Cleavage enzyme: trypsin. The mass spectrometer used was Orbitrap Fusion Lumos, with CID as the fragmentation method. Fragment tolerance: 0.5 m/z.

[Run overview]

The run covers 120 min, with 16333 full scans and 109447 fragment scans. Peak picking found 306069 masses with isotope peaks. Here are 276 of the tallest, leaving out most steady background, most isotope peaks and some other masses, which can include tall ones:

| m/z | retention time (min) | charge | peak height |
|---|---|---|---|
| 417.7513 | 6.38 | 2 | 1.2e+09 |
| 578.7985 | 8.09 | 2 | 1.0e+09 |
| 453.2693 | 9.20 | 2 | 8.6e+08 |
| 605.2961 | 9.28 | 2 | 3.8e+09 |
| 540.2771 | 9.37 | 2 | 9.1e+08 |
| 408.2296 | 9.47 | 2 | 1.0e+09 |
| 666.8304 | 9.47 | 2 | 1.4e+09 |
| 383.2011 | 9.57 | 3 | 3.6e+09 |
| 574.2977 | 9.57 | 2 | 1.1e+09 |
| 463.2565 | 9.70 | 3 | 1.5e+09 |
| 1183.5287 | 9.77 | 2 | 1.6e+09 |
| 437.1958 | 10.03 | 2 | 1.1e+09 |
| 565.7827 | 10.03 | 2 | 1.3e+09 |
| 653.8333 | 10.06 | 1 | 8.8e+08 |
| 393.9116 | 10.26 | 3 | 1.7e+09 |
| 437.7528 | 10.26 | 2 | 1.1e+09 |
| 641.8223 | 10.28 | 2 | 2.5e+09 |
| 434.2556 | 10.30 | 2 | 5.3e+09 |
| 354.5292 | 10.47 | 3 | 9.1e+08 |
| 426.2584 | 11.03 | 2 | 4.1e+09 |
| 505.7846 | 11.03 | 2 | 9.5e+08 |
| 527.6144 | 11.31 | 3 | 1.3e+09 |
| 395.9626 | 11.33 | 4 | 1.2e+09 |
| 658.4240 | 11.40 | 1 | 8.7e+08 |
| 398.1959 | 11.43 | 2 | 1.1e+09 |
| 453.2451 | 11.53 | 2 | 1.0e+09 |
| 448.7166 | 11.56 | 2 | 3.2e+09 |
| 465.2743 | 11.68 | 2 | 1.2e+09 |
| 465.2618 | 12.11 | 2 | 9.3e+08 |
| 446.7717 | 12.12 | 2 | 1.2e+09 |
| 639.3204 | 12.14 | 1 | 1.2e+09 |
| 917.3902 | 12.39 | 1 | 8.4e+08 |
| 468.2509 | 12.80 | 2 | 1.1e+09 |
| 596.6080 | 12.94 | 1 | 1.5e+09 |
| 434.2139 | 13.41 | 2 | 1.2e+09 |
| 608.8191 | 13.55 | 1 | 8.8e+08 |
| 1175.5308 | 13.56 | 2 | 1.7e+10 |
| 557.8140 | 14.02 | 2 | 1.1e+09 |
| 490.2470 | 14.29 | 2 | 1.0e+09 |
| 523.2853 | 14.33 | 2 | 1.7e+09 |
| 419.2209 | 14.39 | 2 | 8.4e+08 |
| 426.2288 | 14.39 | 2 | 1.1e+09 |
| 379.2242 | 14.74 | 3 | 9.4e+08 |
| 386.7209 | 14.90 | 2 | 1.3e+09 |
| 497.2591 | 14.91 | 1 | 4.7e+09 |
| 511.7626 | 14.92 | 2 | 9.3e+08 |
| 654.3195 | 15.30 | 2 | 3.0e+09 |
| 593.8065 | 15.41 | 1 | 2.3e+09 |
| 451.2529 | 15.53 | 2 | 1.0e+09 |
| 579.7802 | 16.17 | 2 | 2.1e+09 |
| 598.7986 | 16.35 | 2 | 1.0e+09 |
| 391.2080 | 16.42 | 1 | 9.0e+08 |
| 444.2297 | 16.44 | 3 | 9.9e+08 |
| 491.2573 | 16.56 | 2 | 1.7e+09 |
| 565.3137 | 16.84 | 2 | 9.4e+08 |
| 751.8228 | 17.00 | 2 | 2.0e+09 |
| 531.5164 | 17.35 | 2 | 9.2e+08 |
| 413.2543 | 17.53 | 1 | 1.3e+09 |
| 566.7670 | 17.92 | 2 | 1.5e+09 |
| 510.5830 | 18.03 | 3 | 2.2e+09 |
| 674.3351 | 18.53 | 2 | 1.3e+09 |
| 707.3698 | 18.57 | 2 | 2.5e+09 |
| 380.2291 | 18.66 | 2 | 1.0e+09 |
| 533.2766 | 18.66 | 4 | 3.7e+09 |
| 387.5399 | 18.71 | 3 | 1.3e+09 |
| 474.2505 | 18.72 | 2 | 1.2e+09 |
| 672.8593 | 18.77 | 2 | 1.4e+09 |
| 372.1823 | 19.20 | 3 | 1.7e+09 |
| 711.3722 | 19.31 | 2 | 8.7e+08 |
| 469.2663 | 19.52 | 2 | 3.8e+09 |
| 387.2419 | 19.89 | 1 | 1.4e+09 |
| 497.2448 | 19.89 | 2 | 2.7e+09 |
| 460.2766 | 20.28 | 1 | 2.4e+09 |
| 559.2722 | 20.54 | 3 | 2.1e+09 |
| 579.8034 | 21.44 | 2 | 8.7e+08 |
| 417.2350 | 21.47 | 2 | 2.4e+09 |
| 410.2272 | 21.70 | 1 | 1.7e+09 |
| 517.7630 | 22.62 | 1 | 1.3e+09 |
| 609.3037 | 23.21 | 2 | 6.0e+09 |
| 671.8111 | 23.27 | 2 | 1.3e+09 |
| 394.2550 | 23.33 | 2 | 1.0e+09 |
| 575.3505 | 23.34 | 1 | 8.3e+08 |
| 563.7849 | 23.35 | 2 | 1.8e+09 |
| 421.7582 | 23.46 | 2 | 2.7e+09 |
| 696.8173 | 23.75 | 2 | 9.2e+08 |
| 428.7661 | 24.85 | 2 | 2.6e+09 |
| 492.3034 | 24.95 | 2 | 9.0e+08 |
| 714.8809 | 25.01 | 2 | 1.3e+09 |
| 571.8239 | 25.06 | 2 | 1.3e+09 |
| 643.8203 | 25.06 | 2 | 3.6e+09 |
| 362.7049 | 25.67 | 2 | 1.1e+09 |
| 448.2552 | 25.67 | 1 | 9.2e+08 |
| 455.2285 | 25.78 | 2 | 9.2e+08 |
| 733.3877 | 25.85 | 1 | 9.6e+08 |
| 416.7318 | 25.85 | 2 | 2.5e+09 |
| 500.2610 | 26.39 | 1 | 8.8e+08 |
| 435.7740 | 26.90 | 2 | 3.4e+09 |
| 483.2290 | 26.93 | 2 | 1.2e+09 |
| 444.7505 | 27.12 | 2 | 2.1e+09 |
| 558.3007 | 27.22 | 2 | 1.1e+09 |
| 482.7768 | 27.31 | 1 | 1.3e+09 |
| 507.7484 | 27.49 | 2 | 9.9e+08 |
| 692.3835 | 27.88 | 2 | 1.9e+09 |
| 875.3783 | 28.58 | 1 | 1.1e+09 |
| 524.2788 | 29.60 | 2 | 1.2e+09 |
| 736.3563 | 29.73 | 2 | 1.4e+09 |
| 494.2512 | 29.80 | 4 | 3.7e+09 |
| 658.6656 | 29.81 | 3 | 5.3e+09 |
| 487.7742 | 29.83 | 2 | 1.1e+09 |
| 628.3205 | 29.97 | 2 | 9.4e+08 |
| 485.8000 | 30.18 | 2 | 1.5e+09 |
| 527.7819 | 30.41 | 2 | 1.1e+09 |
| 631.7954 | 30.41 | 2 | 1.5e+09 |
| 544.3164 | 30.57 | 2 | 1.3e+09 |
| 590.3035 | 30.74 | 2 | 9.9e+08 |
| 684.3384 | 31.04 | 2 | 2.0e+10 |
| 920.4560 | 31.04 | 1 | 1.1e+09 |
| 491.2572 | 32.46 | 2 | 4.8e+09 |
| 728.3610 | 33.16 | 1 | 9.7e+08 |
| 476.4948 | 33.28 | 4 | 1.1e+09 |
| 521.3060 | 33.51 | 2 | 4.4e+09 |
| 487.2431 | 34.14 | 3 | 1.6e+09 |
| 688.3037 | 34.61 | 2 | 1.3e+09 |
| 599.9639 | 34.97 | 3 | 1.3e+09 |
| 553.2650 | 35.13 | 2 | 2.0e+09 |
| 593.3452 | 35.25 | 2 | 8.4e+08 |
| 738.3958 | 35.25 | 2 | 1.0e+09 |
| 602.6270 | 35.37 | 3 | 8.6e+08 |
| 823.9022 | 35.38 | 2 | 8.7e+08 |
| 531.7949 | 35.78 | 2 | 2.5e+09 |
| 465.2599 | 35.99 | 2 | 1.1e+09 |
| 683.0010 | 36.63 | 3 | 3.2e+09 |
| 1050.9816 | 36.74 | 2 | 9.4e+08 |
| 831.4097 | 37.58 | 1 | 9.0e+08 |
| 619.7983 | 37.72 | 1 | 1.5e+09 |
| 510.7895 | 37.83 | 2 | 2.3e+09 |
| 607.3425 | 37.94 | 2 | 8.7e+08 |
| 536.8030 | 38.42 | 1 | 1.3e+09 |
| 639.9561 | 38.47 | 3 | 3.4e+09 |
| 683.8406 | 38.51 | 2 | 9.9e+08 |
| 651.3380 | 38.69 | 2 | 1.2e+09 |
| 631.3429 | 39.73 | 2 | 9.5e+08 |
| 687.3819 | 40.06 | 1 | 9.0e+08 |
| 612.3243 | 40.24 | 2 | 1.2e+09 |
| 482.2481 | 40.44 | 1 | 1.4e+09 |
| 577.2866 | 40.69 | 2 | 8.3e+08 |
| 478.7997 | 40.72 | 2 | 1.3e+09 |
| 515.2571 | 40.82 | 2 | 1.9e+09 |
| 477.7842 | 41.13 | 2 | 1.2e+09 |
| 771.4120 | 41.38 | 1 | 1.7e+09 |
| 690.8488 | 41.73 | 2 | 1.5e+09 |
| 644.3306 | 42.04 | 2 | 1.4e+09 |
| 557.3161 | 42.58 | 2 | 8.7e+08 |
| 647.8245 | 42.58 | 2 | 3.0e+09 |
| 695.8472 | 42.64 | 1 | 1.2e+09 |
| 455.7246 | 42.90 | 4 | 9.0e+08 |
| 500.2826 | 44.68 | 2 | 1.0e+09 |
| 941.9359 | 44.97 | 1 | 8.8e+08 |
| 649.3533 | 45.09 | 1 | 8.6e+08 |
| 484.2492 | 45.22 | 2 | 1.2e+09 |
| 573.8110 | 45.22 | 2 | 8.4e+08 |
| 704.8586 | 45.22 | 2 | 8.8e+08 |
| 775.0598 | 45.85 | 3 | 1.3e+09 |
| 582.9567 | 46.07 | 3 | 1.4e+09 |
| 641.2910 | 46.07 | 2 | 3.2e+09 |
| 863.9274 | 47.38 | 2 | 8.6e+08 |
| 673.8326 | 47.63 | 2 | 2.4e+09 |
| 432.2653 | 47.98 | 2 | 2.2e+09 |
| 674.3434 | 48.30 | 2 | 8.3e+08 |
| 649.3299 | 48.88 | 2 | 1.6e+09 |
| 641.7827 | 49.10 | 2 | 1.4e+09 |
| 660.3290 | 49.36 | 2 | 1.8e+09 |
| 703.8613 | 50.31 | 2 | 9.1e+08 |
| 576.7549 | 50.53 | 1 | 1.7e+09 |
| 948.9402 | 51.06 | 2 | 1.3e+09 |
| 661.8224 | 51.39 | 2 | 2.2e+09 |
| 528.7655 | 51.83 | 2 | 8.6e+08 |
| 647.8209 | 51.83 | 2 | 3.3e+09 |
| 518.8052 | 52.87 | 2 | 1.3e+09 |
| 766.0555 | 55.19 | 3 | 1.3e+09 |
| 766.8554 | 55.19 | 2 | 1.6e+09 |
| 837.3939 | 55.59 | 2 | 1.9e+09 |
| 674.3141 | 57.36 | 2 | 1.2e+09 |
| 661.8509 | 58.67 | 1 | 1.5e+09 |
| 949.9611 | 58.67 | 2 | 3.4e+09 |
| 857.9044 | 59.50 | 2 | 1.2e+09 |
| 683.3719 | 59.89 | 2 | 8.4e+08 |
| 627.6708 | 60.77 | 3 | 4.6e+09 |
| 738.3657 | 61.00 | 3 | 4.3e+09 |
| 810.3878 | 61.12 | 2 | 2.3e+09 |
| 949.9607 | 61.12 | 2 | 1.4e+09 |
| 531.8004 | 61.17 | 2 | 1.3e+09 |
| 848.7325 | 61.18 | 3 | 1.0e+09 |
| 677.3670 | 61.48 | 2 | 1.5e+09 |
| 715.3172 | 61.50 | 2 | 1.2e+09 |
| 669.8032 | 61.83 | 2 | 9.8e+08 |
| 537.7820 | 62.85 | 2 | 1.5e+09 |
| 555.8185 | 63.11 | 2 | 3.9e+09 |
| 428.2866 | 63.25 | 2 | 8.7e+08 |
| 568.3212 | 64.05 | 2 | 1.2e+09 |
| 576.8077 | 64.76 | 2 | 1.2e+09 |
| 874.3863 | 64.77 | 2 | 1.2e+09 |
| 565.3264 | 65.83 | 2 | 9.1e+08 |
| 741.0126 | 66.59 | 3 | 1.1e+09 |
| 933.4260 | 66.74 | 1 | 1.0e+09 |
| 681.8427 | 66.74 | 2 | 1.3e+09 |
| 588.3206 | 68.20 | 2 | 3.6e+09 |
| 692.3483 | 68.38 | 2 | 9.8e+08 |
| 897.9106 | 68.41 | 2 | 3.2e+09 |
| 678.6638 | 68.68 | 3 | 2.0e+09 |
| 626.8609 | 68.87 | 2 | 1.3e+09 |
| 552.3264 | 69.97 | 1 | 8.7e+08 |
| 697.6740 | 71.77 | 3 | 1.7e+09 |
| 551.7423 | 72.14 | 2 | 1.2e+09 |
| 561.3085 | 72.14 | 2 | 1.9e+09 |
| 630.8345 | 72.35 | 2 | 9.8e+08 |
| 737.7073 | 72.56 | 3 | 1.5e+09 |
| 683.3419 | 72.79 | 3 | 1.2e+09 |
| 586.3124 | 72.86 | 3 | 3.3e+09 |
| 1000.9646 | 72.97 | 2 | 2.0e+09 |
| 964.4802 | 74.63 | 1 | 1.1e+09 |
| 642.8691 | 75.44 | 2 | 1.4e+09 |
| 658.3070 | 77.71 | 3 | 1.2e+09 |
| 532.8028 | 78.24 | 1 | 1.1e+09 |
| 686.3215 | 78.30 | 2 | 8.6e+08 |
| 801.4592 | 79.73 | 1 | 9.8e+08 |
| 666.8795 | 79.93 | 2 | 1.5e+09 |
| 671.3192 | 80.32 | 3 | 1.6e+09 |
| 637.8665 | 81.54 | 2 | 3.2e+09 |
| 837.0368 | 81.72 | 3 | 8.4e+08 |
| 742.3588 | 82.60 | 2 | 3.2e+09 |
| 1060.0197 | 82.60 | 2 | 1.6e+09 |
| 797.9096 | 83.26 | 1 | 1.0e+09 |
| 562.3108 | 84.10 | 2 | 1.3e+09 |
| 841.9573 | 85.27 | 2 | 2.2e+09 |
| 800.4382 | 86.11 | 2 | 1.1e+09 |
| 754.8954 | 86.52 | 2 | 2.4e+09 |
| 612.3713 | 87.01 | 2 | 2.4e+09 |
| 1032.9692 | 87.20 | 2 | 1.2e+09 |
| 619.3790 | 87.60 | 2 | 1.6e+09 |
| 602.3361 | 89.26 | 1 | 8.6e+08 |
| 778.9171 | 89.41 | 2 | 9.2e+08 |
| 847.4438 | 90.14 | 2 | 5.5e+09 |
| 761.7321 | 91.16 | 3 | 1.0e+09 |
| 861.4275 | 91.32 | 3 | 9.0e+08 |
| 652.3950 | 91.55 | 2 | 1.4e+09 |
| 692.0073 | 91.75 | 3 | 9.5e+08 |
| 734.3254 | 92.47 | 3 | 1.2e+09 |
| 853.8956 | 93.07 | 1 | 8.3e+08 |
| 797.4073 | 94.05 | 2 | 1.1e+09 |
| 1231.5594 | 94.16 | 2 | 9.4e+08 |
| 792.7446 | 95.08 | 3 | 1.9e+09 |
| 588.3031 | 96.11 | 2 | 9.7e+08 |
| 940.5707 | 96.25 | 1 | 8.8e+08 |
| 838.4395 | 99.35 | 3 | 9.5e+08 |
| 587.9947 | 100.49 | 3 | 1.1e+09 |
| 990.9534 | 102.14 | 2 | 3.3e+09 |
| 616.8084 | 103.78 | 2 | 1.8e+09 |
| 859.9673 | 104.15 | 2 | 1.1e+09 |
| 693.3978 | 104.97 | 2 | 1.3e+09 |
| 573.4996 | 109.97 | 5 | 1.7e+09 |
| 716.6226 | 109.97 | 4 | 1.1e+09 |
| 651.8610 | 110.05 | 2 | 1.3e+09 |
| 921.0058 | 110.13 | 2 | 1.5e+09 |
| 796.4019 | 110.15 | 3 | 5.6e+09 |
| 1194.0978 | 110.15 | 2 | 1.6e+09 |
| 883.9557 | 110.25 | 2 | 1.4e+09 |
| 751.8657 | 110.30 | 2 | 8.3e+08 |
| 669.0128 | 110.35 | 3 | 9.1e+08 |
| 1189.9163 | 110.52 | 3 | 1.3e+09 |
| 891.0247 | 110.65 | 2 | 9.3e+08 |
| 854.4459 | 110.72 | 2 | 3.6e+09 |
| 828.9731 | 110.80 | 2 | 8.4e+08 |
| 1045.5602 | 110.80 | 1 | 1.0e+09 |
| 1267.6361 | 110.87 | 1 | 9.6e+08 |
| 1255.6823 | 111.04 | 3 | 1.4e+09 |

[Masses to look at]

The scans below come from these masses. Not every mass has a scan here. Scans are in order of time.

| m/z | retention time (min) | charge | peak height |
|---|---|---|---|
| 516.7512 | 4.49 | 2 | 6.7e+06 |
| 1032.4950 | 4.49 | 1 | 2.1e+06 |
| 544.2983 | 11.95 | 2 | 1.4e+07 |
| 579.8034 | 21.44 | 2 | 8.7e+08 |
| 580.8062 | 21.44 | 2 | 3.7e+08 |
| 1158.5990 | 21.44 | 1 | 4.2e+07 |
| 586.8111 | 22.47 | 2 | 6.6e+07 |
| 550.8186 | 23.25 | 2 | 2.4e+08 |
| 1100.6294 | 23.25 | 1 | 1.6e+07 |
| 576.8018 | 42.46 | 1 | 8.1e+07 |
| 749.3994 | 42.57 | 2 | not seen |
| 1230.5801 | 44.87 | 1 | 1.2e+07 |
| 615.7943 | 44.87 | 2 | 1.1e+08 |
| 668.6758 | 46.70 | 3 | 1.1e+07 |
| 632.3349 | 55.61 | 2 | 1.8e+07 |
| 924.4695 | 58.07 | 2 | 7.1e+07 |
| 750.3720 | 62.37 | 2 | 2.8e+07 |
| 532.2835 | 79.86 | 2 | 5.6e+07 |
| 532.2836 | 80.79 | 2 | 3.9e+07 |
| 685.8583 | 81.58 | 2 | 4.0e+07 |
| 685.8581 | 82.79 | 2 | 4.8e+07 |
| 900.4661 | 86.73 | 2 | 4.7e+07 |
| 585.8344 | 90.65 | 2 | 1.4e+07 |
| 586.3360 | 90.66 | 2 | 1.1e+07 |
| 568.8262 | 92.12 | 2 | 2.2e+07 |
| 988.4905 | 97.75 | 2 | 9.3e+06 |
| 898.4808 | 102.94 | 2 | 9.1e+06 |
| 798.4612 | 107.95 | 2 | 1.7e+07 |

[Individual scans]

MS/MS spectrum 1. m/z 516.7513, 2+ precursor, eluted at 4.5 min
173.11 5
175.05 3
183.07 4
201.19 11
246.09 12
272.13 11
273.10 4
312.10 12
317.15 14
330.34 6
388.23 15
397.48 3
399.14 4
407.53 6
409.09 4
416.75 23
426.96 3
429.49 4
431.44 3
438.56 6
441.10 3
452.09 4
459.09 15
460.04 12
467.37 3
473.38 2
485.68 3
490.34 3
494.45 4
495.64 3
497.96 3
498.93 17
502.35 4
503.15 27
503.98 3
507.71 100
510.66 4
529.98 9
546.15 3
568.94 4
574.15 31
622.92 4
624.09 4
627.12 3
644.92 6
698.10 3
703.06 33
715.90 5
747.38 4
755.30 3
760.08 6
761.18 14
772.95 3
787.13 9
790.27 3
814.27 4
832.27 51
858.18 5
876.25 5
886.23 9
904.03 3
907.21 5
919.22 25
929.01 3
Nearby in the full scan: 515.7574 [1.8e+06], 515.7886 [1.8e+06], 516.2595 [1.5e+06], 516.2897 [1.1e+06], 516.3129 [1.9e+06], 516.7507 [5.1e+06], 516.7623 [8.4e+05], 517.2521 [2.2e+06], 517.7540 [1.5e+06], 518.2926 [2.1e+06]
Leading candidate: ISEEADAAAR 99%
Labelled peaks: 507.71: parent-H2O^2, 832.27: y8, 703.06: y7, 574.15: y6, 503.15: y5, 919.22: y9, 416.75: y8^2, 459.09: b4, 388.23: y4, 317.15: y3, 246.09: y2, 312.10: b3-H2O, 201.19: b2, 529.98: b5, 787.13: b8, 173.11: a2, 858.18: b9, 183.07: b2-H2O, 814.27: y8-H2O, 627.12: b6-H2O, 175.05: y1, 441.10: b4-H2O, 698.10: b7-H2O, 503.98: y5+i

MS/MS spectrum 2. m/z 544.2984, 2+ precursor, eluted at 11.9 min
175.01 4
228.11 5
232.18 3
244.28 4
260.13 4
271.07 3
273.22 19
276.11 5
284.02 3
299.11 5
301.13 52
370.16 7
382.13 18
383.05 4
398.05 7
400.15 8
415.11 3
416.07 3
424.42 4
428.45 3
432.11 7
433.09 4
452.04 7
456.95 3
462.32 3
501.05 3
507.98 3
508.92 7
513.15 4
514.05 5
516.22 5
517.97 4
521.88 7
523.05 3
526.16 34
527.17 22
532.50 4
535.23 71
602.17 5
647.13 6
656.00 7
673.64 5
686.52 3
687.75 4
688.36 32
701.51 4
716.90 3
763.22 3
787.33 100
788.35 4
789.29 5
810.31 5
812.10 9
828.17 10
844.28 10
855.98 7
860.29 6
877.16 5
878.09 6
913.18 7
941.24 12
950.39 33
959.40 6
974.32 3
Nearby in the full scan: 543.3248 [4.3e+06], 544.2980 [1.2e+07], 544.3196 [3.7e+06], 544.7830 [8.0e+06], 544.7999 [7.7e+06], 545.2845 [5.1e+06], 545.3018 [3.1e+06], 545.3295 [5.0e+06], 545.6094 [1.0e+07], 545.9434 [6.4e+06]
Leading candidate: HYVGGNSILK 95%
Labelled peaks: 787.33: y8, 535.23: parent-H2O^2, 301.13: b2, 950.39: y9, 688.36: y7, 273.22: a2, 382.13: b3-H2O, 941.24: b9, 828.17: b8, 400.15: b3, 810.31: b8-H2O, 514.05: b5, 788.35: y8+i, 383.05: b3-H2O+i, 260.13: y2, 456.95: b4

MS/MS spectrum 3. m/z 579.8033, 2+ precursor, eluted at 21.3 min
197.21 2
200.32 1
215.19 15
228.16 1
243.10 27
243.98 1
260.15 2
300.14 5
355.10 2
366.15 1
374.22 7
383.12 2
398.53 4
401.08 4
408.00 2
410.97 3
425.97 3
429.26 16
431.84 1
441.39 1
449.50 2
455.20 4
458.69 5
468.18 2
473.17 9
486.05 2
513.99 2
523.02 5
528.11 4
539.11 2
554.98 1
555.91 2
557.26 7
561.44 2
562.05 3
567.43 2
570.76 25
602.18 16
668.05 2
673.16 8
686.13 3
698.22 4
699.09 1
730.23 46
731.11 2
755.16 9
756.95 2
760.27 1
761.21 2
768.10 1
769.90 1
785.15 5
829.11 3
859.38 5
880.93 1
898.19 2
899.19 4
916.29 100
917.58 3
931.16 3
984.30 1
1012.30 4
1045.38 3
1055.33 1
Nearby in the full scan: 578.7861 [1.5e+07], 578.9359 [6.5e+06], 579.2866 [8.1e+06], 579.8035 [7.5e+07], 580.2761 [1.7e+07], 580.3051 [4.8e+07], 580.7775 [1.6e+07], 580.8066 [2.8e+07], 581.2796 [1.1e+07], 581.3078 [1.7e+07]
Leading candidate: LEGEGAEVNLK 99%
Labelled peaks: 916.29: y9, 730.23: y7, 243.10: b2, 570.76: parent-H2O^2, 602.18: y5, 429.26: b4, 215.19: a2, 473.17: y4, 673.16: y6, 374.22: y3, 557.26: b6, 859.38: y8, 458.69: y9^2, 785.15: b8, 523.02: y10^2, 300.14: b3, 455.20: y4-H2O, 1012.30: b10, 401.08: a4, 899.19: b9, 1045.38: y10, 410.97: b4-H2O, 686.13: b7, 539.11: b6-H2O, 898.19: y9-H2O, 486.05: b5, 731.11: y7+i

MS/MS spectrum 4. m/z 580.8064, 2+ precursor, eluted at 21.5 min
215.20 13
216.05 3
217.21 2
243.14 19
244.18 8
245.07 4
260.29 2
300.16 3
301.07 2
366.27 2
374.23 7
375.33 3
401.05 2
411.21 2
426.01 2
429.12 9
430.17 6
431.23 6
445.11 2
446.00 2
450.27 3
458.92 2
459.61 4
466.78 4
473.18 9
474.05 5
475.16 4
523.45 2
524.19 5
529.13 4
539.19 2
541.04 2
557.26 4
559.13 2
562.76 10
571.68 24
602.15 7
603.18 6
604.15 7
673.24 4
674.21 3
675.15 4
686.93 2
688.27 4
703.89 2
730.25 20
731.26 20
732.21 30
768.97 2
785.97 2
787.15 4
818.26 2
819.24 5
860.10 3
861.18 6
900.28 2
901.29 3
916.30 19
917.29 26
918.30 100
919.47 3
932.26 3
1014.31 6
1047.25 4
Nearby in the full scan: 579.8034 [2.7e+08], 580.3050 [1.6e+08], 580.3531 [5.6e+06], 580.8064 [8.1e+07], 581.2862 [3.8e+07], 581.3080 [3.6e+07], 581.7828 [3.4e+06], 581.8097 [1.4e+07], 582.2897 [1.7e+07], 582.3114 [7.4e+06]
Leading candidate: LEGEGAEVNLK at M+2 99%
Labelled peaks: 571.68: parent-NH3^2, 730.25: y7, 243.14: b2, 916.30: y9, 215.20: a2, 473.18: y4, 429.12: b4, 374.23: y3, 602.15: y5, 557.26: b6, 673.24: y6, 300.16: b3, 375.33: y3+i, 401.05: a4, 539.19: b6-H2O

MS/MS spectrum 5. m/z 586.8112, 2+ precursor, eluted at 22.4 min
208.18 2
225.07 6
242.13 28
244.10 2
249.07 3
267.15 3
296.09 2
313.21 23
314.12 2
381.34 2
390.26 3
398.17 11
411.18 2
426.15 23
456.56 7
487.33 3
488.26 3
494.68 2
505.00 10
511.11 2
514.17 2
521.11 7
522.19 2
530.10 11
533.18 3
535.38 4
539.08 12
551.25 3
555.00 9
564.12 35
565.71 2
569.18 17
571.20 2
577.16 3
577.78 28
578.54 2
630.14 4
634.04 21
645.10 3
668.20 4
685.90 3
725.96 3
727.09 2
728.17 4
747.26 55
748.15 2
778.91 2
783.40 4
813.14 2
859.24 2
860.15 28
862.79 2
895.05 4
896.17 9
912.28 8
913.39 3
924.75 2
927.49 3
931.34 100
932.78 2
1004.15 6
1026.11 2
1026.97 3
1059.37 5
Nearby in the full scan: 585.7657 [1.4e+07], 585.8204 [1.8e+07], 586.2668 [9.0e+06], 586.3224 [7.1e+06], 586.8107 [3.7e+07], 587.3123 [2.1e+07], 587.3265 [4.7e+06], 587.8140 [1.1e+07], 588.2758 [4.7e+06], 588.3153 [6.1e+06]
Leading candidate: LQAIIEDENK 99%
Labelled peaks: 931.34: y8, 747.26: y6, 577.78: parent-H2O^2, 242.13: b2, 860.15: y7, 426.15: b4, 313.21: b3, 634.04: y5, 539.08: b5, 398.17: a4, 530.10: y9^2, 505.00: y4, 912.28: b8, 225.07: b2-NH3, 1059.37: y9, 783.40: b7, 668.20: b6, 296.09: b3-NH3, 748.15: y6+i

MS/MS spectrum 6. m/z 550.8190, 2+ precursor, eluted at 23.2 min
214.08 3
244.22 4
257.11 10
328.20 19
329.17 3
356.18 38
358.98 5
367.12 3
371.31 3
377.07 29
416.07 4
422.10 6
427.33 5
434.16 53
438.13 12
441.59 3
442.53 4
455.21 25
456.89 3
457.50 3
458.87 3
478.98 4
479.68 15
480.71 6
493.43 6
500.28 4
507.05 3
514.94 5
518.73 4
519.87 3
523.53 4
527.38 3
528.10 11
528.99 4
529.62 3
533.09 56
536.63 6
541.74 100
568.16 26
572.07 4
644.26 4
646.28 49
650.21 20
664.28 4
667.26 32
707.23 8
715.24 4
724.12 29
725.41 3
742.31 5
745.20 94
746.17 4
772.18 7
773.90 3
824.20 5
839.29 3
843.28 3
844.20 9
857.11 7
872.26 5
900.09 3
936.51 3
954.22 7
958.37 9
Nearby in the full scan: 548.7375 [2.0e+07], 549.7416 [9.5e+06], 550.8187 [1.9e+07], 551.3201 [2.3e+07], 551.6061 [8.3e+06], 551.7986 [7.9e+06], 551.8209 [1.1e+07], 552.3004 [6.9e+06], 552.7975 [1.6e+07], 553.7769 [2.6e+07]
Leading candidate: AANVVLVGTEK 99%
Labelled peaks: 541.74: parent-H2O^2, 745.20: y7, 533.09: y5, 434.16: y4, 646.28: y6, 356.18: b4, 667.26: b7, 724.12: b8, 377.07: y3, 568.16: b6, 455.21: b5, 650.21: b7-NH3, 328.20: a4, 479.68: y9^2, 438.13: b5-NH3, 257.11: b3, 844.20: y8, 958.37: y9, 707.23: b8-NH3, 954.22: b10, 358.98: y3-H2O, 416.07: y4-H2O, 746.17: y7+i

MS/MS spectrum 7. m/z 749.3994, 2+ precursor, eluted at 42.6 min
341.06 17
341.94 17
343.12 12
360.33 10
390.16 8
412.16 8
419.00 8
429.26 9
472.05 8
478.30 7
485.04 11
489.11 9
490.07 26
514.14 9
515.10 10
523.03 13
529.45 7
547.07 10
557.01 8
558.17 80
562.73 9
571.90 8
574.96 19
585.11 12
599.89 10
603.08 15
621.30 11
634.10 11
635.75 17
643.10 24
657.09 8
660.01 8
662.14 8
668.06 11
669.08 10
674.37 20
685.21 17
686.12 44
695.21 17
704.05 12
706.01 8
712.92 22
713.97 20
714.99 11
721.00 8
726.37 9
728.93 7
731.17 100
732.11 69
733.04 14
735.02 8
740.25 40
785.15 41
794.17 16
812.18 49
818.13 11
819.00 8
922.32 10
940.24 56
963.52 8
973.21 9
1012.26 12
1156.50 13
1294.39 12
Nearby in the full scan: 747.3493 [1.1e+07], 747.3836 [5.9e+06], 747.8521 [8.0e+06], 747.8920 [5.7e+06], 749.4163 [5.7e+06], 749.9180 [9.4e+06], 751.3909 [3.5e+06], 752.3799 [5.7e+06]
Leading candidate: no reliable match

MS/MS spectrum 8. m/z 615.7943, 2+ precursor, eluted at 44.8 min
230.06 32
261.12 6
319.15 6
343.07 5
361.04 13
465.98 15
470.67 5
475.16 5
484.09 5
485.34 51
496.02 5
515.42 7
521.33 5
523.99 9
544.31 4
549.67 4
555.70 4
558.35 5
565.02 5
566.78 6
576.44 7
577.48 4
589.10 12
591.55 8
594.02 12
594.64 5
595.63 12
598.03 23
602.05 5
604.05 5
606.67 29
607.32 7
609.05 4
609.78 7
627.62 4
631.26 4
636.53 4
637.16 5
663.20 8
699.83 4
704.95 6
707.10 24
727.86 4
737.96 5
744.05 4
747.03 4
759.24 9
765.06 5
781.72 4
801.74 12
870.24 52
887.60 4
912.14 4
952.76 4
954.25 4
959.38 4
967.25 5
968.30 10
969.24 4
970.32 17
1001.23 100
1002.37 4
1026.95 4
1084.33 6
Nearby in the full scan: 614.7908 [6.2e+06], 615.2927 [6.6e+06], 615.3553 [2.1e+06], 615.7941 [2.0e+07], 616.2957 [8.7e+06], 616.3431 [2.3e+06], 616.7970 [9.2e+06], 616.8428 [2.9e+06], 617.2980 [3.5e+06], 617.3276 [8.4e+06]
Leading candidate: TQMYLQFDGK 99%
Labelled peaks: 1001.23: y8, 870.24: y7, 230.06: b2, 606.67: parent-H2O^2, 707.10: y6, 465.98: y4, 361.04: b3, 594.02: y5, 523.99: b4, 319.15: y3, 1084.33: b9, 765.06: b6, 637.16: b5, 496.02: a4, 343.07: b3-H2O, 912.14: b7, 1002.37: y8+i

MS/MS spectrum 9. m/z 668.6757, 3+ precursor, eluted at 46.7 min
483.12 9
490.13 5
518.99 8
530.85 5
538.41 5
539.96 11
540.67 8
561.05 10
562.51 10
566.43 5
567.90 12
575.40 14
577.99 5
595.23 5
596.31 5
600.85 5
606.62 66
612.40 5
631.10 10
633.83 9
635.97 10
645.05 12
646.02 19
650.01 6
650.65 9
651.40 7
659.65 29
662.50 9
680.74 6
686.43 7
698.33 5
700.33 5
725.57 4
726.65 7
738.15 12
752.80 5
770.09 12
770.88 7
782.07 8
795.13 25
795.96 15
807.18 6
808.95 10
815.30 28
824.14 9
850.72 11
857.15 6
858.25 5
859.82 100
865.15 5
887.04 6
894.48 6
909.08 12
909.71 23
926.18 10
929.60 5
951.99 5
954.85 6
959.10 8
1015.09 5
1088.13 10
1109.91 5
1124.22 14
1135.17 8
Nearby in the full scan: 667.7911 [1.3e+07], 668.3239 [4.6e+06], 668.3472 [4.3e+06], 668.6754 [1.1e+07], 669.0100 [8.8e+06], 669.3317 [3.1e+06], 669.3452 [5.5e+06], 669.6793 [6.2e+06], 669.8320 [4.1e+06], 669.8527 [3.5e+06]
Leading candidate: DAVENDVHVVGVSSLAAGHK 99%
Labelled peaks: 859.82: y17^2, 606.62: y18^3, 795.13: y16^2, 909.71: y18^2, 1124.22: y12, 770.09: y8, 738.15: y15^2, 539.96: b10^2, 631.10: y13^2, 926.18: y10, 562.51: y12^2, 483.12: y5, 662.50: parent-H2O^3, 1135.17: b11, 680.74: y14^2

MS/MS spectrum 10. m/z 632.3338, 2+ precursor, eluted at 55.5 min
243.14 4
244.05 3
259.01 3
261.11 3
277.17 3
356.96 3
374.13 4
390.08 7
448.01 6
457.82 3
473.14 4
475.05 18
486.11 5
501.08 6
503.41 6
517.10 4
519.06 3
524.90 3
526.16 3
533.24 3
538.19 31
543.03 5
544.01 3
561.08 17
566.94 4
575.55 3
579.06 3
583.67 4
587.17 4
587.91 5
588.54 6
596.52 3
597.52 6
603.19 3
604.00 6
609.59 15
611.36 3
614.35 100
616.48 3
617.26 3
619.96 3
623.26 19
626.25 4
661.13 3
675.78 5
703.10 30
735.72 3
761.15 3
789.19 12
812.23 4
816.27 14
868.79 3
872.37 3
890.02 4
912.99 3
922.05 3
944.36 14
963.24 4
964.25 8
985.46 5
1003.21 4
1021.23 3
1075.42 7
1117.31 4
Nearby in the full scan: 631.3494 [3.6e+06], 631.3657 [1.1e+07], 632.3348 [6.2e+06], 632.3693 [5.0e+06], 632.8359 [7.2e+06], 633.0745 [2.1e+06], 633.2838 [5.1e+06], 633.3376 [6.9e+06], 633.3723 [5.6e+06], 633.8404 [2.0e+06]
Leading candidate: ATM[Oxidation]QIDITINK 99%
Labelled peaks: 703.10: y6, 623.26: parent-H2O^2, 475.05: y4, 561.08: b5, 816.27: y7, 944.36: y8, 789.19: b7, 448.01: b4, 543.03: b5-H2O, 1117.31: b10, 374.13: y3, 261.11: y2

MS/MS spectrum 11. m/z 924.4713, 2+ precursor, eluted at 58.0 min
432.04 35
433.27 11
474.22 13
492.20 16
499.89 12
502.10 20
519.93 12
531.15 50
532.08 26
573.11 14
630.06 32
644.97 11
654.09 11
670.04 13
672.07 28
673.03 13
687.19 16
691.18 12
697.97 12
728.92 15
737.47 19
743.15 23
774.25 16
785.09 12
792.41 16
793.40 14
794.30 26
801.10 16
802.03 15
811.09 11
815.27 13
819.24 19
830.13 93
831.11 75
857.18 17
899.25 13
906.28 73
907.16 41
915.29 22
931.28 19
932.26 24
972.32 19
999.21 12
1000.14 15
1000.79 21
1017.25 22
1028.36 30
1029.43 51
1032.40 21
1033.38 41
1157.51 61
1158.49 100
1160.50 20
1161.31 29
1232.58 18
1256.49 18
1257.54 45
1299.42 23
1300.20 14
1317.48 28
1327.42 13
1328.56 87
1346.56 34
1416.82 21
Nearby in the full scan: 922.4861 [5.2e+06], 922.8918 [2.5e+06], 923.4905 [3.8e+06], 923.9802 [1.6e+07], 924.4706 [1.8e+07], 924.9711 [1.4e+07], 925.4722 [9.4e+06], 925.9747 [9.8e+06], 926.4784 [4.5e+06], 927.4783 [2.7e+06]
Leading candidate: FLIQNAQTTPLQ[Deamidated]ESEK 95%
Labelled peaks: 1033.38: y9, 1346.56: y12, 1161.31: y10, 794.30: y14^2, 932.26: y8, 1017.25: b9, 502.10: b4, 1232.58: y11, 492.20: y4, 687.19: b6, 899.25: b8-NH3, 474.22: a4 or y4-H2O, 815.27: b7, 670.04: b6-NH3, 999.21: b9-H2O

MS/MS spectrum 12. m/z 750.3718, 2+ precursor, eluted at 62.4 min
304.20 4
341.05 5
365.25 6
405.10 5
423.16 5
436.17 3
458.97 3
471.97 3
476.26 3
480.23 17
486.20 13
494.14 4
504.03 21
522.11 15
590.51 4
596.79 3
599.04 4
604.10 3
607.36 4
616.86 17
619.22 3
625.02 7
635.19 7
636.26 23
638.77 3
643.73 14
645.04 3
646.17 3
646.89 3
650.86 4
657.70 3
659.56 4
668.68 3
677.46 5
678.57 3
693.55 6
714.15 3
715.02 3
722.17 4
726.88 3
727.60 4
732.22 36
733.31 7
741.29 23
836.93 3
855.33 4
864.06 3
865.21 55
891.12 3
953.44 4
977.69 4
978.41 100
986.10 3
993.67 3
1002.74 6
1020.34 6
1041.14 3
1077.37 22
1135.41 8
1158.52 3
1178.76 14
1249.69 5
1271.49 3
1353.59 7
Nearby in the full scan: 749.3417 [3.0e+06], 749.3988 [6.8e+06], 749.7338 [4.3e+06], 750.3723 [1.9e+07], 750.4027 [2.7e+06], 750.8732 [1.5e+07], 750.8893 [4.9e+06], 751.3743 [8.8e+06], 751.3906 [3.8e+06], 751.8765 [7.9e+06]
Leading candidate: YSATVLNDGVDFAK 99%
Labelled peaks: 978.41: y9, 865.21: y8, 732.22: b7-NH3, 636.26: y6, 741.29: parent-H2O^2, 1077.37: y10, 504.03: b5-H2O, 480.23: y4, 522.11: b5, 1178.76: y11, 1135.41: b11, 635.19: b6, 1353.59: b13, 365.25: y3, 1020.34: b10, 423.16: b4, 1249.69: y12, 405.10: b4-H2O, 494.14: a5, 304.20: b3-H2O, 607.36: a6, 619.22: y6-NH3

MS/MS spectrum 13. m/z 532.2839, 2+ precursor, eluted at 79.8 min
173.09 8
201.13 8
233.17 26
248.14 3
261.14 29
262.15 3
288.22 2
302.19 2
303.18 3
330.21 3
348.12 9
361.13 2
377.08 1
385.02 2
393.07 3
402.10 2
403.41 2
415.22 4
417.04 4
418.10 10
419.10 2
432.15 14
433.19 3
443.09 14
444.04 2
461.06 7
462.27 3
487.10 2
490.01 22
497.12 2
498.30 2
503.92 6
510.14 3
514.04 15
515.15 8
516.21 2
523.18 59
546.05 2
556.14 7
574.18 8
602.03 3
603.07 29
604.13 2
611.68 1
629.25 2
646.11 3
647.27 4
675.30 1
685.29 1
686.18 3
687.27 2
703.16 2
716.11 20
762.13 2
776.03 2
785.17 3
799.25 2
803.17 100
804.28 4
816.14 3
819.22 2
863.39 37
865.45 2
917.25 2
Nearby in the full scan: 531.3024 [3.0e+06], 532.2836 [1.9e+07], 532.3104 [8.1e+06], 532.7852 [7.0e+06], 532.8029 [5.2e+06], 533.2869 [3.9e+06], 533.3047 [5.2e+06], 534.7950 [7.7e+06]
Leading candidate: FLSILC[Nethylmaleimide]SR 98%
Labelled peaks: 803.17: y6, 523.18: parent-H2O^2, 603.07: y4, 261.14: b2, 490.01: y3, 716.11: y5, 443.09: b4-H2O, 348.12: b3, 574.18: b5, 556.14: b5-H2O, 461.06: b4, 804.28: y6+i, 402.10: y6^2, 444.04: b4-H2O+i, 604.13: y4+i

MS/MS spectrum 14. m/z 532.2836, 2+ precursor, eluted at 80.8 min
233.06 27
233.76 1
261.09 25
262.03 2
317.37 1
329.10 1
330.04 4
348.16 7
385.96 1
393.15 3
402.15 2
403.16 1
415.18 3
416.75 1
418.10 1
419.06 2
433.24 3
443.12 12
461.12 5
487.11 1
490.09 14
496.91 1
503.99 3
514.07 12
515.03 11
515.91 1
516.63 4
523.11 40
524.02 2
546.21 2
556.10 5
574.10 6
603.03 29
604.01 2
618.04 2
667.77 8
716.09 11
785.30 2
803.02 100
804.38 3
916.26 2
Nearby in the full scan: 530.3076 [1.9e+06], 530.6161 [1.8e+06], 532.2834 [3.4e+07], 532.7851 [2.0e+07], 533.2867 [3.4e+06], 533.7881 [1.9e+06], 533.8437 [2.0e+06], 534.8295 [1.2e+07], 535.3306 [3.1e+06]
Same precursor as scan 13. The peaks in common include that scan's b2, b3, b4, b5, y3, y4, y5 and y6.
Leading candidate: FLSILC[Nethylmaleimide]SR 99%
Labelled peaks: 803.02: y6, 523.11: parent-H2O^2, 603.03: y4, 233.06: a2, 261.09: b2, 490.09: y3, 443.12: b4-H2O, 716.09: y5, 348.16: b3, 574.10: b5, 556.10: b5-H2O, 461.12: b4, 330.04: b3-H2O, 433.24: a4, 393.15: y6-H2O^2, 604.01: y4+i

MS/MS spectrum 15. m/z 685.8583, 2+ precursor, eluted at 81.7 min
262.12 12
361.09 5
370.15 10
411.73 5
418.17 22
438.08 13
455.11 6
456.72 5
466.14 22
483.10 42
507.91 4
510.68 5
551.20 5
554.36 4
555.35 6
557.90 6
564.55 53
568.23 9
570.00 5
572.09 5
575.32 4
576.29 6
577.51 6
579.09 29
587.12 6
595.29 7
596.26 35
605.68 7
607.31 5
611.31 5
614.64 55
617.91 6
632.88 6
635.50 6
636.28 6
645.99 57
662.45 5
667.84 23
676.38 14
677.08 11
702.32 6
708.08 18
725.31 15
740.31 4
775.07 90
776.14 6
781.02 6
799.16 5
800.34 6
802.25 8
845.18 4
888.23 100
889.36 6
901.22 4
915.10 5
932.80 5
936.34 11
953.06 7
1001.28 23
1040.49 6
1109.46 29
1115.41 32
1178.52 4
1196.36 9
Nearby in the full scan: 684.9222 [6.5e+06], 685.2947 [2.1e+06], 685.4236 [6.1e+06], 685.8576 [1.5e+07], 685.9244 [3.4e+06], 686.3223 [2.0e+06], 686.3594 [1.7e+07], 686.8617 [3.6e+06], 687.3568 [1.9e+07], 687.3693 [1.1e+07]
Leading candidate: AALNLLEC[Nethylmaleimide]GVSR 99%
Labelled peaks: 888.23: y7, 775.07: y6, 645.99: y5, 614.64: y10^2, 483.10: b5, 596.26: b6, 1115.41: y9, 1109.46: b10, 579.09: b6-NH3, 1001.28: y8, 418.17: y4, 466.14: b5-NH3, 708.08: b7-NH3, 725.31: b7, 262.12: y2, 936.34: b8-NH3, 370.15: b4, 1196.36: b11, 568.23: a6, 455.11: a5, 776.14: y6+i, 889.36: y7+i, 361.09: y3, 1178.52: b11-H2O

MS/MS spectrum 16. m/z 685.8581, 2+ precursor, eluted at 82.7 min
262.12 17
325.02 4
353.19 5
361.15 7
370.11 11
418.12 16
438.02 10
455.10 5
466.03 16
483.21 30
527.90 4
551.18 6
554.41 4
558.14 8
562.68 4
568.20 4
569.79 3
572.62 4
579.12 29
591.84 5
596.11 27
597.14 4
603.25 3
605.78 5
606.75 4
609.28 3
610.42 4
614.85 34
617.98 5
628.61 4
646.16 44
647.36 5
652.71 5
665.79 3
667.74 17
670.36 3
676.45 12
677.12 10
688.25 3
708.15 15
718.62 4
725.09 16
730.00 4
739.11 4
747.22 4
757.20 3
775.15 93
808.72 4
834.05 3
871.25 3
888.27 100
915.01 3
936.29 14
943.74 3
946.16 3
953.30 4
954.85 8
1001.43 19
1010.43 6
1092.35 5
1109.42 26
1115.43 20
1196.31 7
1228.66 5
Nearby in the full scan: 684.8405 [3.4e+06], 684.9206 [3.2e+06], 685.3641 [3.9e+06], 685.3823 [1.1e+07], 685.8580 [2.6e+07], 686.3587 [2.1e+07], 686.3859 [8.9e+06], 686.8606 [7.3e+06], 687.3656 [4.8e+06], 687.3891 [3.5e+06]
Same precursor as scan 15. Shared peaks include that scan's y3, y4, y5, y6, y7, y8, y9 and y10^2.
Leading candidate: AALNLLEC[Nethylmaleimide]GVSR 99%
Labelled peaks: 888.27: y7, 775.15: y6, 646.16: y5, 614.85: y10^2, 483.21: b5, 596.11: b6, 1109.42: b10, 1115.43: y9, 1001.43: y8, 262.12: y2, 418.12: y4, 466.03: b5-NH3, 936.29: b8-NH3, 370.11: b4, 558.14: y9^2, 361.15: y3, 1010.43: b9, 1092.35: b10-NH3, 455.10: a5, 647.36: y5+i, 353.19: b4-NH3, 1228.66: y10, 953.30: b8, 597.14: b6+i, 871.25: y7-NH3, 757.20: y6-H2O

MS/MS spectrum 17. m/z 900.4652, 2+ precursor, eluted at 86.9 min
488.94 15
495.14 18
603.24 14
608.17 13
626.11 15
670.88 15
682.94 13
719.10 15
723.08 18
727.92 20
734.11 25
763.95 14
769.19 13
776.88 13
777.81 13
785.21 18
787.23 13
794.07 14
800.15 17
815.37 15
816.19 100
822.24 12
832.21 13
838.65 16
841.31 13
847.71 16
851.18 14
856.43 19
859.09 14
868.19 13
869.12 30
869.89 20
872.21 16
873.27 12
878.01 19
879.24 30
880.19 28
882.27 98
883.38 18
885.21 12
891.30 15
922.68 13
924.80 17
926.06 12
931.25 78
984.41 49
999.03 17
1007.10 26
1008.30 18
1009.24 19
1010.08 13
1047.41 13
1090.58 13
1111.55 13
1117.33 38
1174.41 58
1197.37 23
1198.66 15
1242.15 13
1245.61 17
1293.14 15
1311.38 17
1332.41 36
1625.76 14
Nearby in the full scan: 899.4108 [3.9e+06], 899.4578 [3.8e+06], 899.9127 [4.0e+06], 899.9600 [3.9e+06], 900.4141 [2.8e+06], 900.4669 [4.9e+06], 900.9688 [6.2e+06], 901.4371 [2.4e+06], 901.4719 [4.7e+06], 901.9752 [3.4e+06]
Leading candidate: AVAIISAGWDPGSDSVVR 99%
Labelled peaks: 816.19: y8, 931.25: y9, 1174.41: y11, 984.41: b10, 1117.33: y10, 1332.41: y13, 891.30: parent-H2O^2, 719.10: y7, 626.11: b7, 815.37: y16^2, 1625.76: b17, 608.17: b7-H2O, 841.31: a9

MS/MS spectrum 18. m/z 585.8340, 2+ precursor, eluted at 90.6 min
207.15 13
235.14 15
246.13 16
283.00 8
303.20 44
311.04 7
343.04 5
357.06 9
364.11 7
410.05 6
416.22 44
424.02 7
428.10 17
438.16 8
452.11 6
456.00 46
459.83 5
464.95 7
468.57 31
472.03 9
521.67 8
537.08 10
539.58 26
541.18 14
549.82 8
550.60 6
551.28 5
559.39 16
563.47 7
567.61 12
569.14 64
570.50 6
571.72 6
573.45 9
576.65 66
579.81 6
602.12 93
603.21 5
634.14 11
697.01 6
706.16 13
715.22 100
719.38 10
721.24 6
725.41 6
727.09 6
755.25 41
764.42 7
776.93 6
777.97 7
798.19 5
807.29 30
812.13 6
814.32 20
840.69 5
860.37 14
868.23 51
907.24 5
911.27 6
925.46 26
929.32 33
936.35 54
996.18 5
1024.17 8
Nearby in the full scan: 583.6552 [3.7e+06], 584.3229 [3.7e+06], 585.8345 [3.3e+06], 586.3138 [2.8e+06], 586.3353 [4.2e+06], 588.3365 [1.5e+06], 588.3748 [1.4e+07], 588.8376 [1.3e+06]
Leading candidate: AGIDVLWIGAR 99%
Labelled peaks: 715.22: y6, 602.12: y5, 576.65: parent-H2O^2, 569.14: b6, 868.23: b8, 456.00: b5, 416.22: y4, 303.20: y3, 755.25: b7, 929.32: y8, 925.46: b9, 814.32: y7, 428.10: a5, 246.13: y2, 541.18: a6 or y10-H2O^2, 357.06: b4, 521.67: y9^2, 438.16: b5-H2O, 911.27: y8-H2O, 603.21: y5+i, 551.28: b6-H2O, 907.24: b9-H2O

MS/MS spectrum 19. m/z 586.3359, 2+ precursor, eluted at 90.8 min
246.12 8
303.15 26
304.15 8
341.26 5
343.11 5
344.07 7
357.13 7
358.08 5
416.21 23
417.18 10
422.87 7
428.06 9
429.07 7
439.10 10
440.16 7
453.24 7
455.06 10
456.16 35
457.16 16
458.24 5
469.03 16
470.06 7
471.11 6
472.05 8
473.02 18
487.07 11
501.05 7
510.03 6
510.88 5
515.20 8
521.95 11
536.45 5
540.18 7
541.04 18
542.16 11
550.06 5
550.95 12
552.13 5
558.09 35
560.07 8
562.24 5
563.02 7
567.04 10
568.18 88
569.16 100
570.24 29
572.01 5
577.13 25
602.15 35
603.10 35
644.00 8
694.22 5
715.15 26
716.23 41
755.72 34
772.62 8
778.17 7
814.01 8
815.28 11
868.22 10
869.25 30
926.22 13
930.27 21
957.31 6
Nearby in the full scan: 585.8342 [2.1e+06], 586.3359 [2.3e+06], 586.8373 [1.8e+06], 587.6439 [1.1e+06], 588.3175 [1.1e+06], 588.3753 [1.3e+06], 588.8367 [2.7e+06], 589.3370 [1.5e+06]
Leading candidate: AGIDVLWIGAR at M+1 99%
Labelled peaks: 569.16: b6, 456.16: b5, 602.15: y5, 570.24: b6+i, 715.15: y6, 303.15: y3, 416.21: y4, 521.95: y9^2, 246.12: y2, 357.13: b4

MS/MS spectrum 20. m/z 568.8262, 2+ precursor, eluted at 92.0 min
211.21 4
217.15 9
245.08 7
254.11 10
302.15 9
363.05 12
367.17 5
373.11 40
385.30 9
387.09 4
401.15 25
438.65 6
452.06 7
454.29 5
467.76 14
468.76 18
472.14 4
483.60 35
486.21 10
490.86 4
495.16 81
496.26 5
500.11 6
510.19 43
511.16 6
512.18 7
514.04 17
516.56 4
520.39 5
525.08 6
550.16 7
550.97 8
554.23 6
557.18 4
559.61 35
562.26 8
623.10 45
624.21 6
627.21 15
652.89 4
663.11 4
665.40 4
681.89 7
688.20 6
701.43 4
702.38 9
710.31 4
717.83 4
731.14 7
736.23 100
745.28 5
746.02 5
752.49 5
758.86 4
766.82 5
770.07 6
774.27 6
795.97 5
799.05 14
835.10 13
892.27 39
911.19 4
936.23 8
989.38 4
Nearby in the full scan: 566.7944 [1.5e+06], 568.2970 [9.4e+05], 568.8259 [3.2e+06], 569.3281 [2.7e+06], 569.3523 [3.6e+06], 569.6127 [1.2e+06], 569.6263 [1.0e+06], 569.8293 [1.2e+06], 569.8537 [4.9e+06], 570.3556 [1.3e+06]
Leading candidate: FPGVLLFTSR 99%
Labelled peaks: 736.23: y6, 495.16: y9^2, 623.10: y5, 510.19: y4, 373.11: a4, 892.27: y8, 559.61: parent-H2O^2, 401.15: b4, 514.04: b5, 627.21: b6, 835.10: y7, 363.05: y3, 486.21: y9-H2O^2 or a5, 217.15: a2, 302.15: b3, 511.16: y4+i, 624.21: y5+i, 774.27: b7, 989.38: y9

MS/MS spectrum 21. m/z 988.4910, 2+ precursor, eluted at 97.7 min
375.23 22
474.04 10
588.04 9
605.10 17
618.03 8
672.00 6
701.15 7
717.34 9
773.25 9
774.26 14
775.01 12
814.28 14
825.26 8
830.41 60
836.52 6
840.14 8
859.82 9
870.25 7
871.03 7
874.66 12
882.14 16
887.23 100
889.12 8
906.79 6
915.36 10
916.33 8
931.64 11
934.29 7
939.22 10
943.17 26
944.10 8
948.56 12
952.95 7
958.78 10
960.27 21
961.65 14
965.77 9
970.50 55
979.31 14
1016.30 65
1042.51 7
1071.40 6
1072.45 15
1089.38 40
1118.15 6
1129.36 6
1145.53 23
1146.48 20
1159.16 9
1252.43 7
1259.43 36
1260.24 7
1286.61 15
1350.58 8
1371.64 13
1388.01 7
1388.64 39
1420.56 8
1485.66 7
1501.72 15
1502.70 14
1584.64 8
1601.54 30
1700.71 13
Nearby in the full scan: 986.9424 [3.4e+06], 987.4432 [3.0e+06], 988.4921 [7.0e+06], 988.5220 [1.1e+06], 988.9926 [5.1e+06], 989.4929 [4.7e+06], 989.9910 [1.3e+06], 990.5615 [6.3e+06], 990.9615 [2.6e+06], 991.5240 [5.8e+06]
Leading candidate: VFDLLENEEGPQMVVTR 99%
Labelled peaks: 887.23: y8, 1016.30: y9, 830.41: y7, 1089.38: b9, 1388.64: y12, 1259.43: y11, 1601.54: b14, 1145.53: y10, 375.23: y3, 960.27: b8, 605.10: y5, 1072.45: b9-NH3, 1501.72: y13, 814.28: b7-NH3, 979.31: parent-H2O^2, 1700.71: b15, 1371.64: b12, 474.04: y4, 939.22: y16^2, 717.34: b6, 1584.64: b14-NH3, 870.25: y8-NH3, 1260.24: y11+i, 1485.66: b13-NH3, 1129.36: b10-NH3, 1071.40: b9-H2O

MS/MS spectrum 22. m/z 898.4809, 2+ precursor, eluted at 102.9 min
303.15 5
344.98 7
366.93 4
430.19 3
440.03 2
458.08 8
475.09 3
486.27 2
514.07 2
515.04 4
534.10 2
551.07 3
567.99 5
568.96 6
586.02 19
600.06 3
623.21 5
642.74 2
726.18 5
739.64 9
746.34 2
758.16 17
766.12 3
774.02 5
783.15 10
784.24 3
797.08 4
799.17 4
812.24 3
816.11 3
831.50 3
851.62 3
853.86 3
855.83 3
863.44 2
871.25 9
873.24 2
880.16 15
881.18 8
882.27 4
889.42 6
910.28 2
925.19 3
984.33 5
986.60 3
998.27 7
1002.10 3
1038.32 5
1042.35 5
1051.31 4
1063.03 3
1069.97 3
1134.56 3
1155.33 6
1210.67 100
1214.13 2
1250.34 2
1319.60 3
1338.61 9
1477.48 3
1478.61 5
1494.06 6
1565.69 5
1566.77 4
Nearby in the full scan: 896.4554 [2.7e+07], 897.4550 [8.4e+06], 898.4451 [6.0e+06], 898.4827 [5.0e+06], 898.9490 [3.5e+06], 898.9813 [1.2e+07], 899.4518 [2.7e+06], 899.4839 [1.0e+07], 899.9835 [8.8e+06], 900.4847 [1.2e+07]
Leading candidate: TQDLQPELIDQVLGAR 99%
Labelled peaks: 1210.67: y11, 586.02: b5, 758.16: y7, 871.25: y8, 1338.61: y12, 458.08: b4, 344.98: b3, 889.42: parent-H2O^2, 984.33: y9, 567.99: b5-H2O, 303.15: y3, 1038.32: b9, 515.04: y5, 925.19: b8, 812.24: b7, 430.19: a4, 440.03: b4-H2O

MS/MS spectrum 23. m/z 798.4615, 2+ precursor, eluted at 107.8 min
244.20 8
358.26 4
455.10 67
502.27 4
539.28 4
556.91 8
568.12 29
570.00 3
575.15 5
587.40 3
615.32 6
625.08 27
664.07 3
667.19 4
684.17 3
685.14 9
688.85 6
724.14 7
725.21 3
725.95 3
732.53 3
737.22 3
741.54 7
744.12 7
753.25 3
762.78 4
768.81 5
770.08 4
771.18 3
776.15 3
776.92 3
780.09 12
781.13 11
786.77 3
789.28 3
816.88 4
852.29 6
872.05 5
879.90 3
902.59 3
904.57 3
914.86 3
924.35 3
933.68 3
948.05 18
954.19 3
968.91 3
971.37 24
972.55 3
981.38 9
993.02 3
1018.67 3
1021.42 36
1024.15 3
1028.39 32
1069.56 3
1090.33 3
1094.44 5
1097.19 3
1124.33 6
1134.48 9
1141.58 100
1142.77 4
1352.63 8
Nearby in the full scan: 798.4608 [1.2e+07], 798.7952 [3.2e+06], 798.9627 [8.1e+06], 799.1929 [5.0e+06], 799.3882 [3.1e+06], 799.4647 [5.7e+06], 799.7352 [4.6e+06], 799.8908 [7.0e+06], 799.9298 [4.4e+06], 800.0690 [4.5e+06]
Leading candidate: IFQLLEQVGIPNPK 99%
Labelled peaks: 1141.58: b10, 455.10: y4, 1028.39: b9, 568.12: y5, 625.08: y6, 971.37: b8, 981.38: y9, 1352.63: b12, 724.14: y7, 744.12: b6, 615.32: b5, 852.29: y8, 1094.44: y10, 1142.77: b10+i, 502.27: b4, 972.55: b8+i, 725.21: y7+i

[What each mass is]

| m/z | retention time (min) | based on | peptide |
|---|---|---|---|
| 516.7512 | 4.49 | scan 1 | ISEEADAAAR |
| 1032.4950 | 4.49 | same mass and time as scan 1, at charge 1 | ISEEADAAAR |
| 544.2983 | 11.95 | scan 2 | HYVGGNSILK |
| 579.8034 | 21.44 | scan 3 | LEGEGAEVNLK |
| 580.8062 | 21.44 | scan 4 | LEGEGAEVNLK at M+2 |
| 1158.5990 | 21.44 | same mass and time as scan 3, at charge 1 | LEGEGAEVNLK |
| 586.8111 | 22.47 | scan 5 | LQAIIEDENK |
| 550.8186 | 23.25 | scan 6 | AANVVLVGTEK |
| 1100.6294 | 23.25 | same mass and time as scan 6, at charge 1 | AANVVLVGTEK |
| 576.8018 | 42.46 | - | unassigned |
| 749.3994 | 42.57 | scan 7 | unassigned |
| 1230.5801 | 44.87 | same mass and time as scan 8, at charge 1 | TQMYLQFDGK |
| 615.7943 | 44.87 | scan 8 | TQMYLQFDGK |
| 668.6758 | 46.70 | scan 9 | DAVENDVHVVGVSSLAAGHK |
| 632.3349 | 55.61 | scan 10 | ATM[Oxidation]QIDITINK |
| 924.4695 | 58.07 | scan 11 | FLIQNAQTTPLQ[Deamidated]ESEK |
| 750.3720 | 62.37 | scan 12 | YSATVLNDGVDFAK |
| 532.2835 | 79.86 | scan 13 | FLSILC[Nethylmaleimide]SR |
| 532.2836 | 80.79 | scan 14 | FLSILC[Nethylmaleimide]SR |
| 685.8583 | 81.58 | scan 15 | AALNLLEC[Nethylmaleimide]GVSR |
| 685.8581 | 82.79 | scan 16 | AALNLLEC[Nethylmaleimide]GVSR |
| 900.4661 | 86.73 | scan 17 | AVAIISAGWDPGSDSVVR |
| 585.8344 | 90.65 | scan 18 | AGIDVLWIGAR |
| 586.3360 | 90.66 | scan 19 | AGIDVLWIGAR at M+1 |
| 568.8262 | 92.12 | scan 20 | FPGVLLFTSR |
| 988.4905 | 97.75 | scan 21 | VFDLLENEEGPQMVVTR |
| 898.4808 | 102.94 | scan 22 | TQDLQPELIDQVLGAR |
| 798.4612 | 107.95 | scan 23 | IFQLLEQVGIPNPK |